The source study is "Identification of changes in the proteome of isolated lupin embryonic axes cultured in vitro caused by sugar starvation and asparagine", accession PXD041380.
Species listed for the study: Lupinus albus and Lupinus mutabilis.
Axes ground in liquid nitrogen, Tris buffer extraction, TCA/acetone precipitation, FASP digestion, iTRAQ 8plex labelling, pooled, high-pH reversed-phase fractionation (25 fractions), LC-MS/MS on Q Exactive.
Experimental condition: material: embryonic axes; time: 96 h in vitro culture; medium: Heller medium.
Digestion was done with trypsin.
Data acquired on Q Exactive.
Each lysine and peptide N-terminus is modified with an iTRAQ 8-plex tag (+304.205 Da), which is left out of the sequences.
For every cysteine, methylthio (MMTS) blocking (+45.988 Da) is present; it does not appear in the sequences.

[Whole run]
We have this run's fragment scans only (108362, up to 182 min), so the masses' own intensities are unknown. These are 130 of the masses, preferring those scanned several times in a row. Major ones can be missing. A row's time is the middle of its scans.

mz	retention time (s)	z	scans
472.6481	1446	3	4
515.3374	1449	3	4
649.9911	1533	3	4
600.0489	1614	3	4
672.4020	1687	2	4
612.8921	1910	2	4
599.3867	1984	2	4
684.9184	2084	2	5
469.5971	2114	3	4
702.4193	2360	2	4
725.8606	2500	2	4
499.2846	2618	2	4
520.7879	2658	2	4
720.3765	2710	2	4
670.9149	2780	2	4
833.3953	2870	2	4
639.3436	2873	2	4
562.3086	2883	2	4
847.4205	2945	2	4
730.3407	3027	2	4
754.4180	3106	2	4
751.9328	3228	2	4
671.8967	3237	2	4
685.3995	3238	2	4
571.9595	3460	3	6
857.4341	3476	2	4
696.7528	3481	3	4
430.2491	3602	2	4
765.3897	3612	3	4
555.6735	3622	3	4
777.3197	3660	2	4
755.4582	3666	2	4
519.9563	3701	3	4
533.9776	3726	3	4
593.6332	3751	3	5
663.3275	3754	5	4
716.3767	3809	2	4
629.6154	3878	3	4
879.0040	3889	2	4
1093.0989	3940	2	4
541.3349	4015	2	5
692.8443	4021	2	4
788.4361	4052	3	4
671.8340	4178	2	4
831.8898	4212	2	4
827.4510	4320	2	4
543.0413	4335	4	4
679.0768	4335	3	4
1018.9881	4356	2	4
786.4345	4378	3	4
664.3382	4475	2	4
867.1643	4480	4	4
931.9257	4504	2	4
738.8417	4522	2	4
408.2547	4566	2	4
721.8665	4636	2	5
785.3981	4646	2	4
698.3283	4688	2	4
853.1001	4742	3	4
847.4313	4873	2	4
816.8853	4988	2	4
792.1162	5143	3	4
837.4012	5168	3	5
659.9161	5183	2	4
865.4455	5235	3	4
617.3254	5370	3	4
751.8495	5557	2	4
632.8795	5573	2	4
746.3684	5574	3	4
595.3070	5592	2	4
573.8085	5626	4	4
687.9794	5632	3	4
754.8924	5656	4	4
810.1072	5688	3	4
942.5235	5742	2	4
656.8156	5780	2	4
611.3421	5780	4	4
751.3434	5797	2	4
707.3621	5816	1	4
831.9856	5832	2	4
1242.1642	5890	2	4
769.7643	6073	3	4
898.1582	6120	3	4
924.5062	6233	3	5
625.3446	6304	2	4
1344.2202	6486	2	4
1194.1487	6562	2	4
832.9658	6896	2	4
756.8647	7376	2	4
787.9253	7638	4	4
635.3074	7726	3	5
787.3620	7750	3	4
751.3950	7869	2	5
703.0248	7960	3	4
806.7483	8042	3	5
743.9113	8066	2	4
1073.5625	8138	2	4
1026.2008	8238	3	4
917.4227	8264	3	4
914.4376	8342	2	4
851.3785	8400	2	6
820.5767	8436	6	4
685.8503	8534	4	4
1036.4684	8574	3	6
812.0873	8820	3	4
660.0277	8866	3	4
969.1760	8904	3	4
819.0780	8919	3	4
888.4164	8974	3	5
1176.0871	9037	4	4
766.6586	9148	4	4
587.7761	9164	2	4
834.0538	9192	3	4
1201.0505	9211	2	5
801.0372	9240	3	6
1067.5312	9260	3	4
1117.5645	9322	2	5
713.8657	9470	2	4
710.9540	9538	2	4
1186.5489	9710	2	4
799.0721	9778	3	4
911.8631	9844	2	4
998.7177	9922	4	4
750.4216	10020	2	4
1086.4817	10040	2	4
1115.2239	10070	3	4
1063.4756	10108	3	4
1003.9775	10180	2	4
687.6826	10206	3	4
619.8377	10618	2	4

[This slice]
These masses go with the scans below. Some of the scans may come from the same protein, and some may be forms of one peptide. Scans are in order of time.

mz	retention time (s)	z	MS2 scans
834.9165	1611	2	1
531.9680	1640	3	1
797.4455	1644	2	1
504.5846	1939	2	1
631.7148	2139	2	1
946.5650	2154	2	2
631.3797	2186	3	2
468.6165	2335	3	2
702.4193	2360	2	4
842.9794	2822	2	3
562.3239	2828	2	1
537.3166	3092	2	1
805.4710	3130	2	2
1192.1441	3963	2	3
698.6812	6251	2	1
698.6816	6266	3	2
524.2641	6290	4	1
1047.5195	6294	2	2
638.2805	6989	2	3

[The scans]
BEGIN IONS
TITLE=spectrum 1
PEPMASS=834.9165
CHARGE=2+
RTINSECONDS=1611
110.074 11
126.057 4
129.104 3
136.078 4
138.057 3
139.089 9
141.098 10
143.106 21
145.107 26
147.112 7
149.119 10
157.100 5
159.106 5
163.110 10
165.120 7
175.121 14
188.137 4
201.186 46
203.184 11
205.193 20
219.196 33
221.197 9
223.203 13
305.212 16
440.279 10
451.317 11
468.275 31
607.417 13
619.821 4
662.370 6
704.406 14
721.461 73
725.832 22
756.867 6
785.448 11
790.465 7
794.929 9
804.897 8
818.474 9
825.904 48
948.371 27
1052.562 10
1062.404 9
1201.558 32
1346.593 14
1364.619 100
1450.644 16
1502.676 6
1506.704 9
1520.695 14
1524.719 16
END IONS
Call: YCSEN(deam)NKR 98%
Fragment matches: 175.121 is y1; 305.212 is tag ion; 440.279 is a1; 468.275 is b1; 607.417 is y2; 721.461 is y3; 818.474 is y4-H2O; 825.904 is precursor-H2O++; 948.371 is b5; 1052.562 is y6; 1201.558 is y7

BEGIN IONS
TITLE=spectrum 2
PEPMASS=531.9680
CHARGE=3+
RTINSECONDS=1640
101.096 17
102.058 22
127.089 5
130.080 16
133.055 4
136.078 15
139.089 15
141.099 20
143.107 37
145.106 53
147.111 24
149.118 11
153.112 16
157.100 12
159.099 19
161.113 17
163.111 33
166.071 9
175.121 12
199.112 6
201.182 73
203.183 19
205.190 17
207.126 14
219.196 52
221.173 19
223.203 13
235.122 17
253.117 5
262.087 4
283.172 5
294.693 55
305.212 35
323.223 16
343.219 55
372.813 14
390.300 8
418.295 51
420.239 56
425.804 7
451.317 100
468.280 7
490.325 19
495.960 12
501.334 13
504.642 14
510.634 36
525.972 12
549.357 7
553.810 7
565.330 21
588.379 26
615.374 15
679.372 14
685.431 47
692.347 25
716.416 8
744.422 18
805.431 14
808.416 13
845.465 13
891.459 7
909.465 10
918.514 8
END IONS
Call: IM(ox)NETPHK 50%; or LM(ox)NETPHK 50%
Fragment matches under the best match: 294.693 is y2++; 305.212 is tag ion; 343.219 is y3++; 390.300 is a1; 418.295 is b1; 451.317 is y1; 501.334 is b2-CH4SO; 510.634 is precursor-CH4SO+++; 525.972 is precursor-H2O+++; 565.330 is b2; 588.379 is y2; 615.374 is b3-CH4SO; 679.372 is b3; 685.431 is y3; 744.422 is b4-CH4SO; 808.416 is b4; 845.465 is b5-CH4SO; 891.459 is b5-H2O; 909.465 is b5

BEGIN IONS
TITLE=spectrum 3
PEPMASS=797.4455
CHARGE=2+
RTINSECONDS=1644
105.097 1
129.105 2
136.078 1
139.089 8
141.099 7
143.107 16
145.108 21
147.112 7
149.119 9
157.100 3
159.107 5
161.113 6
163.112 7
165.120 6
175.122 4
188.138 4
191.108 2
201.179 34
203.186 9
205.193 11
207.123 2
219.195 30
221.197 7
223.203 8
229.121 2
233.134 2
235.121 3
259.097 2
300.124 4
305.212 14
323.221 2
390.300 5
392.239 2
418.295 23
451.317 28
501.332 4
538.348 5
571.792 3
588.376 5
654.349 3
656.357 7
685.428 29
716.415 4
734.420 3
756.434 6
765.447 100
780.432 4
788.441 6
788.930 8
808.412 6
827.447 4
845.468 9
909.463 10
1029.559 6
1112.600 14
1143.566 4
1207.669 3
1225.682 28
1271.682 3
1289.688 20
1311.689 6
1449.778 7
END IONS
Call: IM(ox)NETPHK 50%; or LM(ox)NETPHK 50%
Fragment matches under the best match: 305.212 is tag ion; 390.300 is a1; 418.295 is b1; 451.317 is y1; 501.332 is b2-CH4SO; 588.376 is y2; 685.428 is y3; 765.447 is precursor-CH4SO++; 788.441 is precursor-H2O++; 788.930 is precursor-NH3++; 808.412 is b4; 845.468 is b5-CH4SO; 909.463 is b5; 1029.559 is y6; 1112.600 is y7-CH4SO; 1143.566 is b7

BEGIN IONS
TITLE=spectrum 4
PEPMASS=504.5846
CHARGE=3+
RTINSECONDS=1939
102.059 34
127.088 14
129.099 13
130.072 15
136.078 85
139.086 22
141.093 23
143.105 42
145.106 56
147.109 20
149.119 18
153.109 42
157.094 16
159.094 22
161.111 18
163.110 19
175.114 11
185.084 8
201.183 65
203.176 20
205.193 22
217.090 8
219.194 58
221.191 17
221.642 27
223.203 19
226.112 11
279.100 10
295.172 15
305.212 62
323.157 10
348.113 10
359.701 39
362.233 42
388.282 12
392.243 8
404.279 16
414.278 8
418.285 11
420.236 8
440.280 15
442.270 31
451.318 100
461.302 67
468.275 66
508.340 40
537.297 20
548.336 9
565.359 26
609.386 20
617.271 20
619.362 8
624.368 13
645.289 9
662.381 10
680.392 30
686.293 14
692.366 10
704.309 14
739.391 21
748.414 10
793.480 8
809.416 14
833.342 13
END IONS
Call: YCSENNK 95%
Fragment matches: 305.212 is tag ion; 440.280 is a1; 451.318 is y1; 468.275 is b1; 548.336 is y2-NH3; 565.359 is y2; 617.271 is b2; 662.381 is y3-NH3; 686.293 is b3-H2O; 704.309 is b3; 833.342 is b4

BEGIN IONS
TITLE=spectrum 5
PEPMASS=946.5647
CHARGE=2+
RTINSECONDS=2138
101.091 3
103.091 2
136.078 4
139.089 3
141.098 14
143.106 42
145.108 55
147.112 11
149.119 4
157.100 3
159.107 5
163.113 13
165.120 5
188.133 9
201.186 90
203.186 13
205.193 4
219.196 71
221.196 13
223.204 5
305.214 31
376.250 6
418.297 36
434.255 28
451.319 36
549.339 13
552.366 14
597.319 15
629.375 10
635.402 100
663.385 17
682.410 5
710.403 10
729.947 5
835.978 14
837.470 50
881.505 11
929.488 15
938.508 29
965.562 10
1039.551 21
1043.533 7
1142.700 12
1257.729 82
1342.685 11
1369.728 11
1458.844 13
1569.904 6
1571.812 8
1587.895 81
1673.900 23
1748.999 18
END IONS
Call: EYLKDPSK 95%
Fragment matches: 136.078 is imm. Y; 305.214 is tag ion; 434.255 is b1; 451.319 is y1; 597.319 is b2; 629.375 is b5++; 635.402 is y3; 682.410 is a3; 710.403 is b3; 729.947 is y7++; 1142.700 is b4; 1257.729 is b5

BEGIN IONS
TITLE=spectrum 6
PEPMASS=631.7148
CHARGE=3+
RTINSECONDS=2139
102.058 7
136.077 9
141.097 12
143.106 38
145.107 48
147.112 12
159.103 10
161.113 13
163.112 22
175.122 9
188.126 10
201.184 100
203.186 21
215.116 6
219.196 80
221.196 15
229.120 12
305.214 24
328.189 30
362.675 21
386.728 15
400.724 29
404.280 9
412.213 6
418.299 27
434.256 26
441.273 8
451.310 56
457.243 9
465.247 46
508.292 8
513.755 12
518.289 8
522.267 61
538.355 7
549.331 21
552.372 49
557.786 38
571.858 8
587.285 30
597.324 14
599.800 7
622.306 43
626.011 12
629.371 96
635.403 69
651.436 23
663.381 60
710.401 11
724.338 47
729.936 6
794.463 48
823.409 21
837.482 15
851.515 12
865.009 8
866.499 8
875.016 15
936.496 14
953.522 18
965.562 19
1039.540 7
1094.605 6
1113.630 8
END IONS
Call: EYLKDPSK as its M+1 isotope 99%
Fragment matches: 136.077 is imm. Y; 305.214 is tag ion; 434.256 is b1; 451.310 is y1; 538.355 is y2; 571.858 is b4++; 597.324 is b2; 629.371 is b5++; 635.403 is y3; 710.401 is b3; 729.936 is y7++

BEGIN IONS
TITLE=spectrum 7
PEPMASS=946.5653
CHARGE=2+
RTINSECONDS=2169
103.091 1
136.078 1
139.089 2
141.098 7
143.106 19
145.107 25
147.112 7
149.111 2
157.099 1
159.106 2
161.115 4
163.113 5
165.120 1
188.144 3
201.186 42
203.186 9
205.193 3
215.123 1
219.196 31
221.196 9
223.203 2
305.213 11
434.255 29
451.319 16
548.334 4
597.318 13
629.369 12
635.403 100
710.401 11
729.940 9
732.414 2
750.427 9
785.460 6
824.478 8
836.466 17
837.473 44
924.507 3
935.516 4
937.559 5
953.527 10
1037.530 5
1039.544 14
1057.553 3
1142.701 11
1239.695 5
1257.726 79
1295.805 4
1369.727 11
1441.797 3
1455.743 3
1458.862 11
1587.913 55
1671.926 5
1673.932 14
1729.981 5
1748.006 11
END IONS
The same precursor as scan 5. Recurring here: scan 5's b2, b3, b4, b5, b5++, y1, y3 and y7++.
Call: EYLKDPSK 99%
Fragment matches: 136.078 is imm. Y; 305.213 is tag ion; 434.255 is b1; 451.319 is y1; 548.334 is internal KD; 597.318 is b2; 629.369 is b5++; 635.403 is y3; 710.401 is b3; 729.940 is y7++; 732.414 is y4-H2O; 750.427 is y4; 824.478 is internal YLKD; 937.559 is precursor-H2O++; 1142.701 is b4; 1257.726 is b5; 1295.805 is y6; 1441.797 is b7; 1458.862 is y7

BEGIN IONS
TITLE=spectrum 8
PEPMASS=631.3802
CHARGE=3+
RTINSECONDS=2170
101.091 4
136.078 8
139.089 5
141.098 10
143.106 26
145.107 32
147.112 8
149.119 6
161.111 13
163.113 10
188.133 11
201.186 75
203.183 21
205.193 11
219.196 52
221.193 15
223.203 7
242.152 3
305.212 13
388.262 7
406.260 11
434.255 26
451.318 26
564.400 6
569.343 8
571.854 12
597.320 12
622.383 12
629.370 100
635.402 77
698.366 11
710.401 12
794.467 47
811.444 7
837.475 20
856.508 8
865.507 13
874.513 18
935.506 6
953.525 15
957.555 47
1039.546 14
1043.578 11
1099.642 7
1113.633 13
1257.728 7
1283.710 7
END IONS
Same neutral mass as scan 7, in a different charge state and at about the same time. The peaks in common include scan 7's b1, b2, b3, b5, b5++, y1 and y3.
Call: EYLKDPSK 99%
Fragment matches: 305.212 is tag ion; 406.260 is a1; 434.255 is b1; 451.318 is y1; 571.854 is b4++; 597.320 is b2; 629.370 is b5++; 635.402 is y3; 710.401 is b3; 1257.728 is b5

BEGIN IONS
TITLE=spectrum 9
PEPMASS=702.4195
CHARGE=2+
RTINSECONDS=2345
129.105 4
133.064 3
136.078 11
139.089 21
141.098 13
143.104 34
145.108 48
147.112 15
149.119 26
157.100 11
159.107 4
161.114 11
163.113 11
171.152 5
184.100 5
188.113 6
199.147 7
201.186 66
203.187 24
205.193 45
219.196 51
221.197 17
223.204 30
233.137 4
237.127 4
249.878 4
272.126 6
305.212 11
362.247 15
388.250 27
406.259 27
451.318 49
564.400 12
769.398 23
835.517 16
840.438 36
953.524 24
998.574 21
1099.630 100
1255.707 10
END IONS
Call: TYAEAIK 98%
Fragment matches: 305.212 is tag ion; 406.259 is b1; 451.318 is y1; 564.400 is y2; 769.398 is b4; 835.517 is y5; 840.438 is b5; 953.524 is b6; 998.574 is y6

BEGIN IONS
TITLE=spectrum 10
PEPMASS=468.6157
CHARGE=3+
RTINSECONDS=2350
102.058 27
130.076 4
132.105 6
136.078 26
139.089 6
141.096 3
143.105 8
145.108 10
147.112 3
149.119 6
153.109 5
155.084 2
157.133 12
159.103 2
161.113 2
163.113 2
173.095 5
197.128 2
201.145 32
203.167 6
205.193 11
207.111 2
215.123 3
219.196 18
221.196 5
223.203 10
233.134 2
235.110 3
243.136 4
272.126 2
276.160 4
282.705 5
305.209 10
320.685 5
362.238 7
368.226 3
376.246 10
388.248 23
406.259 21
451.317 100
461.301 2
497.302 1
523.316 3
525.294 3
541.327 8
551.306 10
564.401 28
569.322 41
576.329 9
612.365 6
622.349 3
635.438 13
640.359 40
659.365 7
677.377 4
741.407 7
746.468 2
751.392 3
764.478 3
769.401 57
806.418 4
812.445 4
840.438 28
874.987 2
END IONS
The same neutral mass as scan 9, at another charge and at about the same time. Recurring here: scan 9's b1, b4, b5, y1 and y2.
Call: TYAEAIK 99%
Fragment matches: 272.126 is internal AEA; 282.705 is y2++; 305.209 is tag ion; 406.259 is b1; 451.317 is y1; 541.327 is a2; 551.306 is b2-H2O; 564.401 is y2; 569.322 is b2; 612.365 is a3; 622.349 is b3-H2O; 635.438 is y3; 640.359 is b3; 741.407 is a4; 746.468 is y4-H2O; 751.392 is b4-H2O; 764.478 is y4; 769.401 is b4; 812.445 is a5; 840.438 is b5

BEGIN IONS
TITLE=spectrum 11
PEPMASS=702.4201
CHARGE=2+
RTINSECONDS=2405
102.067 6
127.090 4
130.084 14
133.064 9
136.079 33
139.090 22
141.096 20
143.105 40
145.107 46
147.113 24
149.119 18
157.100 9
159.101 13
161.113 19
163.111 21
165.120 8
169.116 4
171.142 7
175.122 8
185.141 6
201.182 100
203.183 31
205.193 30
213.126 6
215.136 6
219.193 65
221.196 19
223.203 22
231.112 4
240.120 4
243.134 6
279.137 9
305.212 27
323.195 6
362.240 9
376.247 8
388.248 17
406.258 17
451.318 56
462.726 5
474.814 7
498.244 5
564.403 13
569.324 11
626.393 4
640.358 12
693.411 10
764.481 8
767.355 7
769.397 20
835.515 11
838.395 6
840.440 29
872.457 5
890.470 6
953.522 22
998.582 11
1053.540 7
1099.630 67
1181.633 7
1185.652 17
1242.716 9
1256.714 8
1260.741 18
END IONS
The same neutral mass as scan 10, at another charge. Shared peaks include that scan's b1, b2, b3, b4, b5, y1, y2 and y4.
Call: TYAEAIK 99%
Fragment matches: 305.212 is tag ion; 406.258 is b1; 451.318 is y1; 564.403 is y2; 569.324 is b2; 640.358 is b3; 693.411 is precursor-H2O++; 764.481 is y4; 769.397 is b4; 835.515 is y5; 840.440 is b5; 953.522 is b6; 998.582 is y6

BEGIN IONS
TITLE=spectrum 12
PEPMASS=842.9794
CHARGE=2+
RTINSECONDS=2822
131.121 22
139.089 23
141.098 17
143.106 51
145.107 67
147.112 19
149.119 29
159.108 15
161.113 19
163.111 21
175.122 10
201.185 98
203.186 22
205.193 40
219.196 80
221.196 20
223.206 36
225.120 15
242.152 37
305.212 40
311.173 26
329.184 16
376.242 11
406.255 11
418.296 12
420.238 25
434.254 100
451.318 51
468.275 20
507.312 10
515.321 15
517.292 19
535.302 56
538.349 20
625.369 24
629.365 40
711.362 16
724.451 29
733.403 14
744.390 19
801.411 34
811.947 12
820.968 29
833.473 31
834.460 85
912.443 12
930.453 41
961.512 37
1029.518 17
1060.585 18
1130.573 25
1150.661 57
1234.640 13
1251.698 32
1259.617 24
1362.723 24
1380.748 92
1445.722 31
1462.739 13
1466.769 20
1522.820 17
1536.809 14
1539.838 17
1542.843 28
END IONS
Call: ETPTIDVSSK 99%
Fragment matches: 305.212 is tag ion; 406.255 is a1; 420.238 is y5++; 434.254 is b1; 451.318 is y1; 468.275 is y6-NH3++; 507.312 is a2; 517.292 is b2-H2O; 535.302 is b2; 538.349 is y2; 724.451 is y4; 733.403 is b4; 834.460 is precursor-NH3++; 961.512 is b6; 1060.585 is b7; 1150.661 is y8; 1234.640 is b9; 1251.698 is y9

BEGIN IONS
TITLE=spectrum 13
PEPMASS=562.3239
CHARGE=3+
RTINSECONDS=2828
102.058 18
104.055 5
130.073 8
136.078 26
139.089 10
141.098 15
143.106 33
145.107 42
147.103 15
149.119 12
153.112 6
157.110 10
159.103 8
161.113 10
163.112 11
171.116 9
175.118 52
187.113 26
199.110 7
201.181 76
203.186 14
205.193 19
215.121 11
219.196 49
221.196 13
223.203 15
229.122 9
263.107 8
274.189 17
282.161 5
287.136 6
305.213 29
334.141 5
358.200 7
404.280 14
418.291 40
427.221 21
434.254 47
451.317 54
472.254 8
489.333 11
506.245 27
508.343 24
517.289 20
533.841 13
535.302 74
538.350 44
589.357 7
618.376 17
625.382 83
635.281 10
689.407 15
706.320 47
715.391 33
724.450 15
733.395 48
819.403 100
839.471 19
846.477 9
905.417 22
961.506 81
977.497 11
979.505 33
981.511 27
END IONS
Same neutral mass as scan 12, at another charge and at about the same time. Recurring here: that scan's b1, b2, b4, b6, y1, y2 and y4.
Call: ETPTIDVSSK 99%
Fragment matches: 305.213 is tag ion; 427.221 is internal PTID; 434.254 is b1; 451.317 is y1; 517.289 is b2-H2O; 535.302 is b2; 538.350 is y2; 625.382 is y3; 715.391 is b4-H2O; 724.450 is y4; 733.395 is b4; 839.471 is y5; 846.477 is b5; 961.506 is b6

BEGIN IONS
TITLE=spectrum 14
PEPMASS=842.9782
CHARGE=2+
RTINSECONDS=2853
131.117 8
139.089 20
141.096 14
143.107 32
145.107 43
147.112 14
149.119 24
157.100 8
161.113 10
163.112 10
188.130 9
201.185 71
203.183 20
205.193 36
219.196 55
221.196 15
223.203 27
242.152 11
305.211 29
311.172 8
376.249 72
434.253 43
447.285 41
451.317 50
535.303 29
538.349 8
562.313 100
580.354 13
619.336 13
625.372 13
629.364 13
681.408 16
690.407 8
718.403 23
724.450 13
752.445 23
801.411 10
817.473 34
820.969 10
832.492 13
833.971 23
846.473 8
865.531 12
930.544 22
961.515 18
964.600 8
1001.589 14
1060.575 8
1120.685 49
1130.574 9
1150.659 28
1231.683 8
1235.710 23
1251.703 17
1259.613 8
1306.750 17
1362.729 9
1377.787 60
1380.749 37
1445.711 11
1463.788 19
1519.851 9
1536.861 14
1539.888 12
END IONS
The same precursor as scan 12. Shared peaks include scan 12's b2, b6, b7, y1, y2, y4, y8 and y9.
Call: ETPTIDVSSK 99%
Fragment matches: 305.211 is tag ion; 434.253 is b1; 451.317 is y1; 535.303 is b2; 538.349 is y2; 625.372 is y3; 724.450 is y4; 833.971 is precursor-H2O++; 846.473 is b5; 961.515 is b6; 1060.575 is b7; 1150.659 is y8; 1251.703 is y9

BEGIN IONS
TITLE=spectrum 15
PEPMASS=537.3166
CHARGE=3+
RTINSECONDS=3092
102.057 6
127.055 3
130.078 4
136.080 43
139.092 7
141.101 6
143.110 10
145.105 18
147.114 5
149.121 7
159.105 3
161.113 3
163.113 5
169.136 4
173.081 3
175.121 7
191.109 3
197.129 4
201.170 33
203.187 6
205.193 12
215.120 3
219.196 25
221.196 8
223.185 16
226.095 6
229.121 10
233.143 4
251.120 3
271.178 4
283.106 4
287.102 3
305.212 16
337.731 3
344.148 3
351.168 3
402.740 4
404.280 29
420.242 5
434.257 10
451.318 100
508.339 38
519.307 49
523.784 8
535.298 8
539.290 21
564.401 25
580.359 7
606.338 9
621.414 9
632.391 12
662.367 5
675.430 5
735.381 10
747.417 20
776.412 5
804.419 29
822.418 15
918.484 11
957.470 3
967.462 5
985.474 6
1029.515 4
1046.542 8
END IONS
Call: VDLDGNQIK 99%
Fragment matches: 305.212 is tag ion; 344.148 is internal DLD; 404.280 is b1; 451.318 is y1; 519.307 is b2; 564.401 is y2; 632.391 is b3; 675.430 is y3-NH3; 747.417 is b4; 918.484 is b6; 1029.515 is b7-NH3; 1046.542 is b7
Probable second peptide in the scan: ETAESYLGK/3 at m/z 535.97, with 508.339 is y2; 535.298 is b2; 606.338 is b3; 735.381 is b4; 822.418 is b5; 985.474 is b6

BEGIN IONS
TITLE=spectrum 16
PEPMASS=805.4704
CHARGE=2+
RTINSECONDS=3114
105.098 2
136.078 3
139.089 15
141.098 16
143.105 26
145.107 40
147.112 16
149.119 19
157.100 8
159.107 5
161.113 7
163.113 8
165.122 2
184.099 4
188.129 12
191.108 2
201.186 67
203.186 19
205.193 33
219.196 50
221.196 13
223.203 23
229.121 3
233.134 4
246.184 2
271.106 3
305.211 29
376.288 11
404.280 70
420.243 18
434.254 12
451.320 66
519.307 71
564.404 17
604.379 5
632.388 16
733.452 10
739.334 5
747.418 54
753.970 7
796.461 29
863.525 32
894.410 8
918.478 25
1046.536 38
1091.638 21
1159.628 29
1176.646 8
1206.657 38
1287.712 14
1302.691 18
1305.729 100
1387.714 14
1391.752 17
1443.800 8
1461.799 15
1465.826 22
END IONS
The same neutral mass as scan 15, in a different charge state and at about the same time. Shared peaks include scan 15's b1, b2, b3, b4, b6, b7, y1 and y2.
Call: VDLDGNQIK 99%
Fragment matches: 305.211 is tag ion; 376.288 is a1; 404.280 is b1; 451.320 is y1; 519.307 is b2; 564.404 is y2; 632.388 is b3; 747.418 is b4; 796.461 is precursor-H2O++; 863.525 is y5; 918.478 is b6; 1046.536 is b7; 1091.638 is y7; 1159.628 is b8; 1206.657 is y8

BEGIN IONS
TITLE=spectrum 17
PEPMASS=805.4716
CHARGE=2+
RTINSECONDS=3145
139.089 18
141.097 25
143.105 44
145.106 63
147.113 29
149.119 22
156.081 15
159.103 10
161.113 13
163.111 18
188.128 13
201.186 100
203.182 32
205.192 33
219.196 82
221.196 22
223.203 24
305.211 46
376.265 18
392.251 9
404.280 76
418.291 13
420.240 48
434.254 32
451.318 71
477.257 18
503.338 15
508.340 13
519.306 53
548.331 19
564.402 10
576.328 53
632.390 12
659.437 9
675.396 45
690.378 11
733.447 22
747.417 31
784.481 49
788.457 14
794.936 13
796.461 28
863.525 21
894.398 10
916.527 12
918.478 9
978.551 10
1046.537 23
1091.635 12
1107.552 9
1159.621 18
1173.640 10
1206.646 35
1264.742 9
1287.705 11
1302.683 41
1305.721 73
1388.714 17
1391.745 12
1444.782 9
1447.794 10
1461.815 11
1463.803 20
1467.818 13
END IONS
Same neutral mass as scan 15, at another charge. The peaks in common include that scan's b1, b2, b3, b4, b6, b7, y1 and y2.
Call: VDLDGNQIK 99%
Fragment matches: 305.211 is tag ion; 404.280 is b1; 451.318 is y1; 519.306 is b2; 564.402 is y2; 632.390 is b3; 747.417 is b4; 796.461 is precursor-H2O++; 863.525 is y5; 918.478 is b6; 978.551 is y6; 1046.537 is b7; 1091.635 is y7; 1159.621 is b8; 1206.646 is y8

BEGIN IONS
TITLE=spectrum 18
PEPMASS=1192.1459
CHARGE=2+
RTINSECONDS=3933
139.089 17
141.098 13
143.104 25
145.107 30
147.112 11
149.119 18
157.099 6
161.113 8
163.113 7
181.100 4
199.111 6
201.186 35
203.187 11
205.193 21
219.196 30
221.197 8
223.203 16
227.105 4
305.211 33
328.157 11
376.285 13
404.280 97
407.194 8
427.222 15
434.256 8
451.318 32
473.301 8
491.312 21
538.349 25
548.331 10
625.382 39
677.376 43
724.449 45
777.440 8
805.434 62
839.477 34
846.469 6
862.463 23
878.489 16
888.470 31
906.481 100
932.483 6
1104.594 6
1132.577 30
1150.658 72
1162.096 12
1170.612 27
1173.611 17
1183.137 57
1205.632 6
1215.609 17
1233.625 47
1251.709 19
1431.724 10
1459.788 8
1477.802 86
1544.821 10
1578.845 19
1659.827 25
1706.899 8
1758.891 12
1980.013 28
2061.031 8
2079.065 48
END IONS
Relative to scan 13, this peptide measures about 698.33 Da heavier. Recurring here: that scan's y1, y2, y3, y4 and y5. Moved by the same mass: scan 13's b1 to 1132.577 (b8 here), b2 to 1233.625 (b9 here), b4 to 1431.724 (b11 here), b5 to 1544.821 (b12 here), b6 to 1659.827 (b13 here).
Call: VSGEQTPETPTIDVSSK 99%
Fragment matches: 305.211 is tag ion; 376.285 is a1; 404.280 is b1; 451.318 is y1; 473.301 is b2-H2O; 491.312 is b2; 538.349 is y2; 548.331 is b3; 625.382 is y3; 677.376 is b4; 724.449 is y4; 777.440 is a5; 805.434 is b5; 839.477 is y5; 878.489 is a6; 888.470 is b6-H2O; 906.481 is b6; 1132.577 is b8; 1150.658 is y8; 1183.137 is precursor-H2O++; 1205.632 is a9; 1215.609 is b9-H2O; 1233.625 is b9; 1251.709 is y9; 1431.724 is b11; 1459.788 is y11-H2O; 1477.802 is y11; 1544.821 is b12; 1578.845 is y12; 1659.827 is b13; 1706.899 is y13; 1758.891 is b14; 1980.013 is y16

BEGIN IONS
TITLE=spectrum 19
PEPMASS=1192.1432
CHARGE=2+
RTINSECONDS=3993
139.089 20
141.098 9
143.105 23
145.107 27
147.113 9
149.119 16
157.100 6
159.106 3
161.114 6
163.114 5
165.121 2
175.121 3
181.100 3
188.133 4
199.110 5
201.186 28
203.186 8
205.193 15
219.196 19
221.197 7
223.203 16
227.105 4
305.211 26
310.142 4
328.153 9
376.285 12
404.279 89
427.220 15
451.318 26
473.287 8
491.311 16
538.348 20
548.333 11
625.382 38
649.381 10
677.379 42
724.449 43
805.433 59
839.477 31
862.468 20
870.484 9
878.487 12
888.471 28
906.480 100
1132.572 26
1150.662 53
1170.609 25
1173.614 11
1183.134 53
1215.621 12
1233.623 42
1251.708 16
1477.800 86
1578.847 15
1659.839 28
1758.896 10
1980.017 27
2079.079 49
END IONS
Same precursor as scan 18. Shared peaks include that scan's y3, y4, y5, y8, y9, y11, y12 and y16.
Call: VSGEQTPETPTIDVSSK 99%
Fragment matches: 305.211 is tag ion; 376.285 is a1; 404.279 is b1; 427.220 is internal PTID; 451.318 is y1; 491.311 is b2; 538.348 is y2; 548.333 is b3; 625.382 is y3; 649.381 is a4; 677.379 is b4; 724.449 is y4; 805.433 is b5; 839.477 is y5; 878.487 is a6; 888.471 is b6-H2O; 906.480 is b6; 1132.572 is b8; 1150.662 is y8; 1183.134 is precursor-H2O++; 1215.621 is b9-H2O; 1233.623 is b9; 1251.708 is y9; 1477.800 is y11; 1578.847 is y12; 1659.839 is b13; 1758.896 is b14; 1980.017 is y16

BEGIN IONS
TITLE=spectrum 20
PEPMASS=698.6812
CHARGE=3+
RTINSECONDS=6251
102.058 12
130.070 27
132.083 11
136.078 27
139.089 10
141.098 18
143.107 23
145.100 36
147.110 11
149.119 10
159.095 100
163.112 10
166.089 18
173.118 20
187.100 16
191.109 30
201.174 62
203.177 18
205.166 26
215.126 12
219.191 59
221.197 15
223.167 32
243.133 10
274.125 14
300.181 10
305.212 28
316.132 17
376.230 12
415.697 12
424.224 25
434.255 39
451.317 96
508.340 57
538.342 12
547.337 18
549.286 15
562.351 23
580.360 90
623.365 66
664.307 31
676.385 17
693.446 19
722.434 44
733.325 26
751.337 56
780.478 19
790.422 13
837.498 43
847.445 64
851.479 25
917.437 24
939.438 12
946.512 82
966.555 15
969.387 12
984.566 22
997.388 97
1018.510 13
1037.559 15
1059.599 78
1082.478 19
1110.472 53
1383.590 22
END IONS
Call: EDDSPCIFGSIEK 99%
Fragment matches: 305.212 is tag ion; 434.255 is b1; 451.317 is y1; 549.286 is b2; 562.351 is y2-H2O; 580.360 is y2; 664.307 is b3; 693.446 is y3; 733.325 is b4-H2O; 751.337 is b4; 780.478 is y4; 837.498 is y5; 966.555 is y6-H2O; 984.566 is y6; 997.388 is b6; 1082.478 is a7; 1110.472 is b7; 1383.590 is b10-H2O

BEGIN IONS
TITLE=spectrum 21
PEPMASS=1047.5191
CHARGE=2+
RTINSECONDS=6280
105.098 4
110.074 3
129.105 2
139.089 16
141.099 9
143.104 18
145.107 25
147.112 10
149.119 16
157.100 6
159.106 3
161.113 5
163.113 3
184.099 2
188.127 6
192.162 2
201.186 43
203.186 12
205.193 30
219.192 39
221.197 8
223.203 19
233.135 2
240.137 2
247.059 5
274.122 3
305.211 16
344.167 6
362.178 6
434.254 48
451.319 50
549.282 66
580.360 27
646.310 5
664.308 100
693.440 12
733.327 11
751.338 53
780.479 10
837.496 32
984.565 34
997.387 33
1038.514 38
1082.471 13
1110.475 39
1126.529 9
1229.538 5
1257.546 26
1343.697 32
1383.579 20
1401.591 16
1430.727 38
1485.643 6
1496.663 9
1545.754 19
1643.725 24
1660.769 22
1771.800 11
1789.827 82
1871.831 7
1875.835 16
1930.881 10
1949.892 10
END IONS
Same neutral mass as scan 20, in a different charge state and at about the same time. Recurring here: scan 20's b6, b7, y1, y2, y3, y4, y5 and y6.
Call: EDDSPCIFGSIEK 99%
Fragment matches: 305.211 is tag ion; 434.254 is b1; 451.319 is y1; 549.282 is b2; 580.360 is y2; 664.308 is b3; 693.440 is y3; 733.327 is b4-H2O; 751.338 is b4; 780.479 is y4; 837.496 is y5; 984.565 is y6; 997.387 is b6; 1038.514 is precursor-H2O++; 1082.471 is a7; 1110.475 is b7; 1229.538 is a8; 1257.546 is b8; 1343.697 is y9; 1383.579 is b10-H2O; 1401.591 is b10; 1430.727 is y10; 1496.663 is b11-H2O; 1545.754 is y11; 1643.725 is b12; 1660.769 is y12

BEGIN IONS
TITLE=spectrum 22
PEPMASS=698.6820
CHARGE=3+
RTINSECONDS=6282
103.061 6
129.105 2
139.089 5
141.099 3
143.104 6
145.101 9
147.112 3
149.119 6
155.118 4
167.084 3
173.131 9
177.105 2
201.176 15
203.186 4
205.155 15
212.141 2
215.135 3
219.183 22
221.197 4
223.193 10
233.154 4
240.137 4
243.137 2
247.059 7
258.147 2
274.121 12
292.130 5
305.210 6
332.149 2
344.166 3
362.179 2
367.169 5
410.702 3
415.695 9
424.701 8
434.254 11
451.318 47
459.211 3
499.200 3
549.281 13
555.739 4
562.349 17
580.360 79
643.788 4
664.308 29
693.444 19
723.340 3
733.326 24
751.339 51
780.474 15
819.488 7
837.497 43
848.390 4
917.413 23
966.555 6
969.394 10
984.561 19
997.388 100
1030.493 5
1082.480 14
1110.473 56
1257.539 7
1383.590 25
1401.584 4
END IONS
Same neutral mass as scan 21, in a different charge state and at about the same time. Recurring here: that scan's b8, b10, y1, y2, y3, y4, y5 and y6.
Call: EDDSPCIFGSIEK 99%
Fragment matches: 292.130 is internal FGS; 305.210 is tag ion; 434.254 is b1; 451.318 is y1; 549.281 is b2; 562.349 is y2-H2O; 580.360 is y2; 664.308 is b3; 693.444 is y3; 723.340 is a4; 733.326 is b4-H2O; 751.339 is b4; 780.474 is y4; 819.488 is y5-H2O; 837.497 is y5; 848.390 is b5; 966.555 is y6-H2O; 969.394 is a6; 984.561 is y6; 997.388 is b6; 1082.480 is a7; 1110.473 is b7; 1257.539 is b8; 1383.590 is b10-H2O; 1401.584 is b10

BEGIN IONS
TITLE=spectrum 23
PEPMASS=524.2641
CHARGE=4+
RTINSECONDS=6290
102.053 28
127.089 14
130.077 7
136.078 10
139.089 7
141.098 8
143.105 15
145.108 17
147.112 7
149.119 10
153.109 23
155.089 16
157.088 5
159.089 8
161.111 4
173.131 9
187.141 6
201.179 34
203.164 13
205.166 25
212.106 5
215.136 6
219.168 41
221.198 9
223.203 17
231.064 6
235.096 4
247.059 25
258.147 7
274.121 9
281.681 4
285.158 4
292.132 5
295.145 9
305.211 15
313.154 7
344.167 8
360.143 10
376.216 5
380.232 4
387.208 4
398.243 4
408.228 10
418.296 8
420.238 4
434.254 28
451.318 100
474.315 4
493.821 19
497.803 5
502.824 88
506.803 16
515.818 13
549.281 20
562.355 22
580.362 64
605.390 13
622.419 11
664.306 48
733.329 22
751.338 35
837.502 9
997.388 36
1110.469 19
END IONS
Same neutral mass as scan 22, in a different charge state and at about the same time. The peaks in common include scan 22's b2, b3, b4, b6, b7, y1, y2 and y5.
Call: EDDSPCIFGSIEK 99%
Fragment matches: 102.053 is imm. E; 281.681 is y2-H2O++; 305.211 is tag ion; 434.254 is b1; 451.318 is y1; 549.281 is b2; 562.355 is y2-H2O; 580.362 is y2; 664.306 is b3; 733.329 is b4-H2O; 751.338 is b4; 837.502 is y5; 997.388 is b6; 1110.469 is b7

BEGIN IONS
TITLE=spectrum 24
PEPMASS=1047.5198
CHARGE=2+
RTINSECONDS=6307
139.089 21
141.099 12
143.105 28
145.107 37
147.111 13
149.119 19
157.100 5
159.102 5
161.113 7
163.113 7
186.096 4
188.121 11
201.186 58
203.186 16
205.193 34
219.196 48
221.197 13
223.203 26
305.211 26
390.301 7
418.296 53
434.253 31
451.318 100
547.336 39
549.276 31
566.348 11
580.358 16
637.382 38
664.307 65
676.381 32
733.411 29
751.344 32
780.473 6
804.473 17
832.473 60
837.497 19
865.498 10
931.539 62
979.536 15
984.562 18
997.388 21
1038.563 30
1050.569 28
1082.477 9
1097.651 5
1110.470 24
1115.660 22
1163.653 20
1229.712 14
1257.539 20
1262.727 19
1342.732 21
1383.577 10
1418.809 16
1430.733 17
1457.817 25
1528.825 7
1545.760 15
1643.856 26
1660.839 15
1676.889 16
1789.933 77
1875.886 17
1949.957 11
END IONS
The same neutral mass as scan 22, at another charge and at about the same time. Recurring here: scan 22's b6, b7, b8, y1, y2, y4, y5 and y6.
Call: EDDSPCIFGSIEK 99%
Fragment matches: 305.211 is tag ion; 434.253 is b1; 451.318 is y1; 549.276 is b2; 580.358 is y2; 664.307 is b3; 751.344 is b4; 780.473 is y4; 837.497 is y5; 984.562 is y6; 997.388 is b6; 1082.477 is a7; 1097.651 is y7; 1110.470 is b7; 1257.539 is b8; 1383.577 is b10-H2O; 1430.733 is y10; 1545.760 is y11

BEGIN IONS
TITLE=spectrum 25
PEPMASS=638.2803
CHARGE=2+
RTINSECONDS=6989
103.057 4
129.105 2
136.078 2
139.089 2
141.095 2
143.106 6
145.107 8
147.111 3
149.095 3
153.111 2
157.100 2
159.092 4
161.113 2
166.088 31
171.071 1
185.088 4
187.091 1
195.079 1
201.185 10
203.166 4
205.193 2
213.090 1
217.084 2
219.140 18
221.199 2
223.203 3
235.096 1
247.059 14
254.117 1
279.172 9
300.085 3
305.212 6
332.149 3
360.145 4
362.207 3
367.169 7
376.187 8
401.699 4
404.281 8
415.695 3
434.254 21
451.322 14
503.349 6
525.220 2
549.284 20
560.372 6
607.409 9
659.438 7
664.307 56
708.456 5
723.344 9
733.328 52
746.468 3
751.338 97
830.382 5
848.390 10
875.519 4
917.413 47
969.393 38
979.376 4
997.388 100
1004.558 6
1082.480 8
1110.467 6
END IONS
Relative to scan 20, this peptide measures about 818.48 Da lighter. Shared peaks include scan 20's b1, b2, b3, b4, b6 and b7. Shifted by that mass: scan 20's y6 to 166.088 (y1 here).
Call: EDDSPCIF 99%
Fragment matches: 166.088 is y1; 279.172 is y2; 305.212 is tag ion; 434.254 is b1; 525.220 is y4; 549.284 is b2; 664.307 is b3; 723.344 is a4; 733.328 is b4-H2O; 751.338 is b4; 830.382 is b5-H2O; 848.390 is b5; 969.393 is a6; 979.376 is b6-H2O; 997.388 is b6; 1082.480 is a7; 1110.467 is b7

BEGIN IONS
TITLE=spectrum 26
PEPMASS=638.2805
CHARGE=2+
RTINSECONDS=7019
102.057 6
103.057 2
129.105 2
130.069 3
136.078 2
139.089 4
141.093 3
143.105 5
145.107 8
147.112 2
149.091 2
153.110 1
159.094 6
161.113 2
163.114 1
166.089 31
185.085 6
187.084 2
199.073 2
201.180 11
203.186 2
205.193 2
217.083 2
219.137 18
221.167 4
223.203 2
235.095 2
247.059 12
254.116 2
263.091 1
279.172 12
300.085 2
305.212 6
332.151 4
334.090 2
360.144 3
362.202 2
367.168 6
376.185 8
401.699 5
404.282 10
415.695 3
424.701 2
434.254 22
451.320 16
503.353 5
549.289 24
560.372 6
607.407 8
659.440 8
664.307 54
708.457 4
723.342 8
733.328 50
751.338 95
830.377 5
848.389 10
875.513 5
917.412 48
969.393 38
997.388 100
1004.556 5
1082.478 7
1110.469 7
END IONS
The same precursor as scan 25. Shared peaks include that scan's b1, b3, b4, b5, b6, b7, y1 and y2.
Call: EDDSPCIF 99%
Fragment matches: 166.089 is y1; 279.172 is y2; 305.212 is tag ion; 334.090 is internal SPC; 434.254 is b1; 664.307 is b3; 723.342 is a4; 733.328 is b4-H2O; 751.338 is b4; 830.377 is b5-H2O; 848.389 is b5; 969.393 is a6; 997.388 is b6; 1082.478 is a7; 1110.469 is b7

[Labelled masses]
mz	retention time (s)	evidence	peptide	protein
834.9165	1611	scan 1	YCSEN(deam)NKR	NAD-dependent epimerase/dehydratase domain-containing protein (A0AAV1YJ27)
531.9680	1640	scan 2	IM(ox)NETPHK (I or L uncertain)	NAD-dependent epimerase/dehydratase domain-containing protein (A0AAV1YJ27)
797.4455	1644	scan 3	IM(ox)NETPHK (I or L uncertain)	NAD-dependent epimerase/dehydratase domain-containing protein (A0AAV1YJ27)
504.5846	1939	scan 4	YCSENNK	NAD-dependent epimerase/dehydratase domain-containing protein (A0AAV1YJ27)
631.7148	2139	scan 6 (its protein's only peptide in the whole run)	EYLKDPSK as its M+1 isotope	Large ribosomal subunit protein uL10 (P50345) (rests on one peptide)
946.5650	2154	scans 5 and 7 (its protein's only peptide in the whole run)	EYLKDPSK	Large ribosomal subunit protein uL10 (P50345) (rests on one peptide)
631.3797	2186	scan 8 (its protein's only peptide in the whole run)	EYLKDPSK	Large ribosomal subunit protein uL10 (P50345) (rests on one peptide)
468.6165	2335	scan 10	TYAEAIK	NAD-dependent epimerase/dehydratase domain-containing protein (A0AAV1YJ27)
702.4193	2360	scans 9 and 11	TYAEAIK	NAD-dependent epimerase/dehydratase domain-containing protein (A0AAV1YJ27)
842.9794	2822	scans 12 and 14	ETPTIDVSSK	NAD-dependent epimerase/dehydratase domain-containing protein (A0AAV1YJ27)
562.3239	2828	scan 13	ETPTIDVSSK	NAD-dependent epimerase/dehydratase domain-containing protein (A0AAV1YJ27)
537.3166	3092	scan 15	VDLDGNQIK	a variant or close relative of NAD-dependent epimerase/dehydratase domain-containing protein (A0AAV1YJ27)
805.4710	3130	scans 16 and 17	VDLDGNQIK	a variant or close relative of NAD-dependent epimerase/dehydratase domain-containing protein (A0AAV1YJ27)
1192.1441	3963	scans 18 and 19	VSGEQTPETPTIDVSSK	NAD-dependent epimerase/dehydratase domain-containing protein (A0AAV1YJ27)
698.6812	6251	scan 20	EDDSPCIFGSIEK	NAD-dependent epimerase/dehydratase domain-containing protein (A0AAV1YJ27)
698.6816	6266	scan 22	EDDSPCIFGSIEK	NAD-dependent epimerase/dehydratase domain-containing protein (A0AAV1YJ27)
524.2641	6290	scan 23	EDDSPCIFGSIEK	NAD-dependent epimerase/dehydratase domain-containing protein (A0AAV1YJ27)
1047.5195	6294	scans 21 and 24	EDDSPCIFGSIEK	NAD-dependent epimerase/dehydratase domain-containing protein (A0AAV1YJ27)
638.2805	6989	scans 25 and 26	EDDSPCIF	NAD-dependent epimerase/dehydratase domain-containing protein (A0AAV1YJ27)

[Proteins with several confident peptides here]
- Scans 1, 2, 3, 4, 9, 10, 11, 12, 13, 14, 15, 16, 17, 18, 19, 20, 21, 22, 23, 24, 25 and 26: 9 peptides of NAD-dependent epimerase/dehydratase domain-containing protein (LLUT_LOCUS35058, A0AAV1YJ27, Lupinus luteus) or of its close relatives.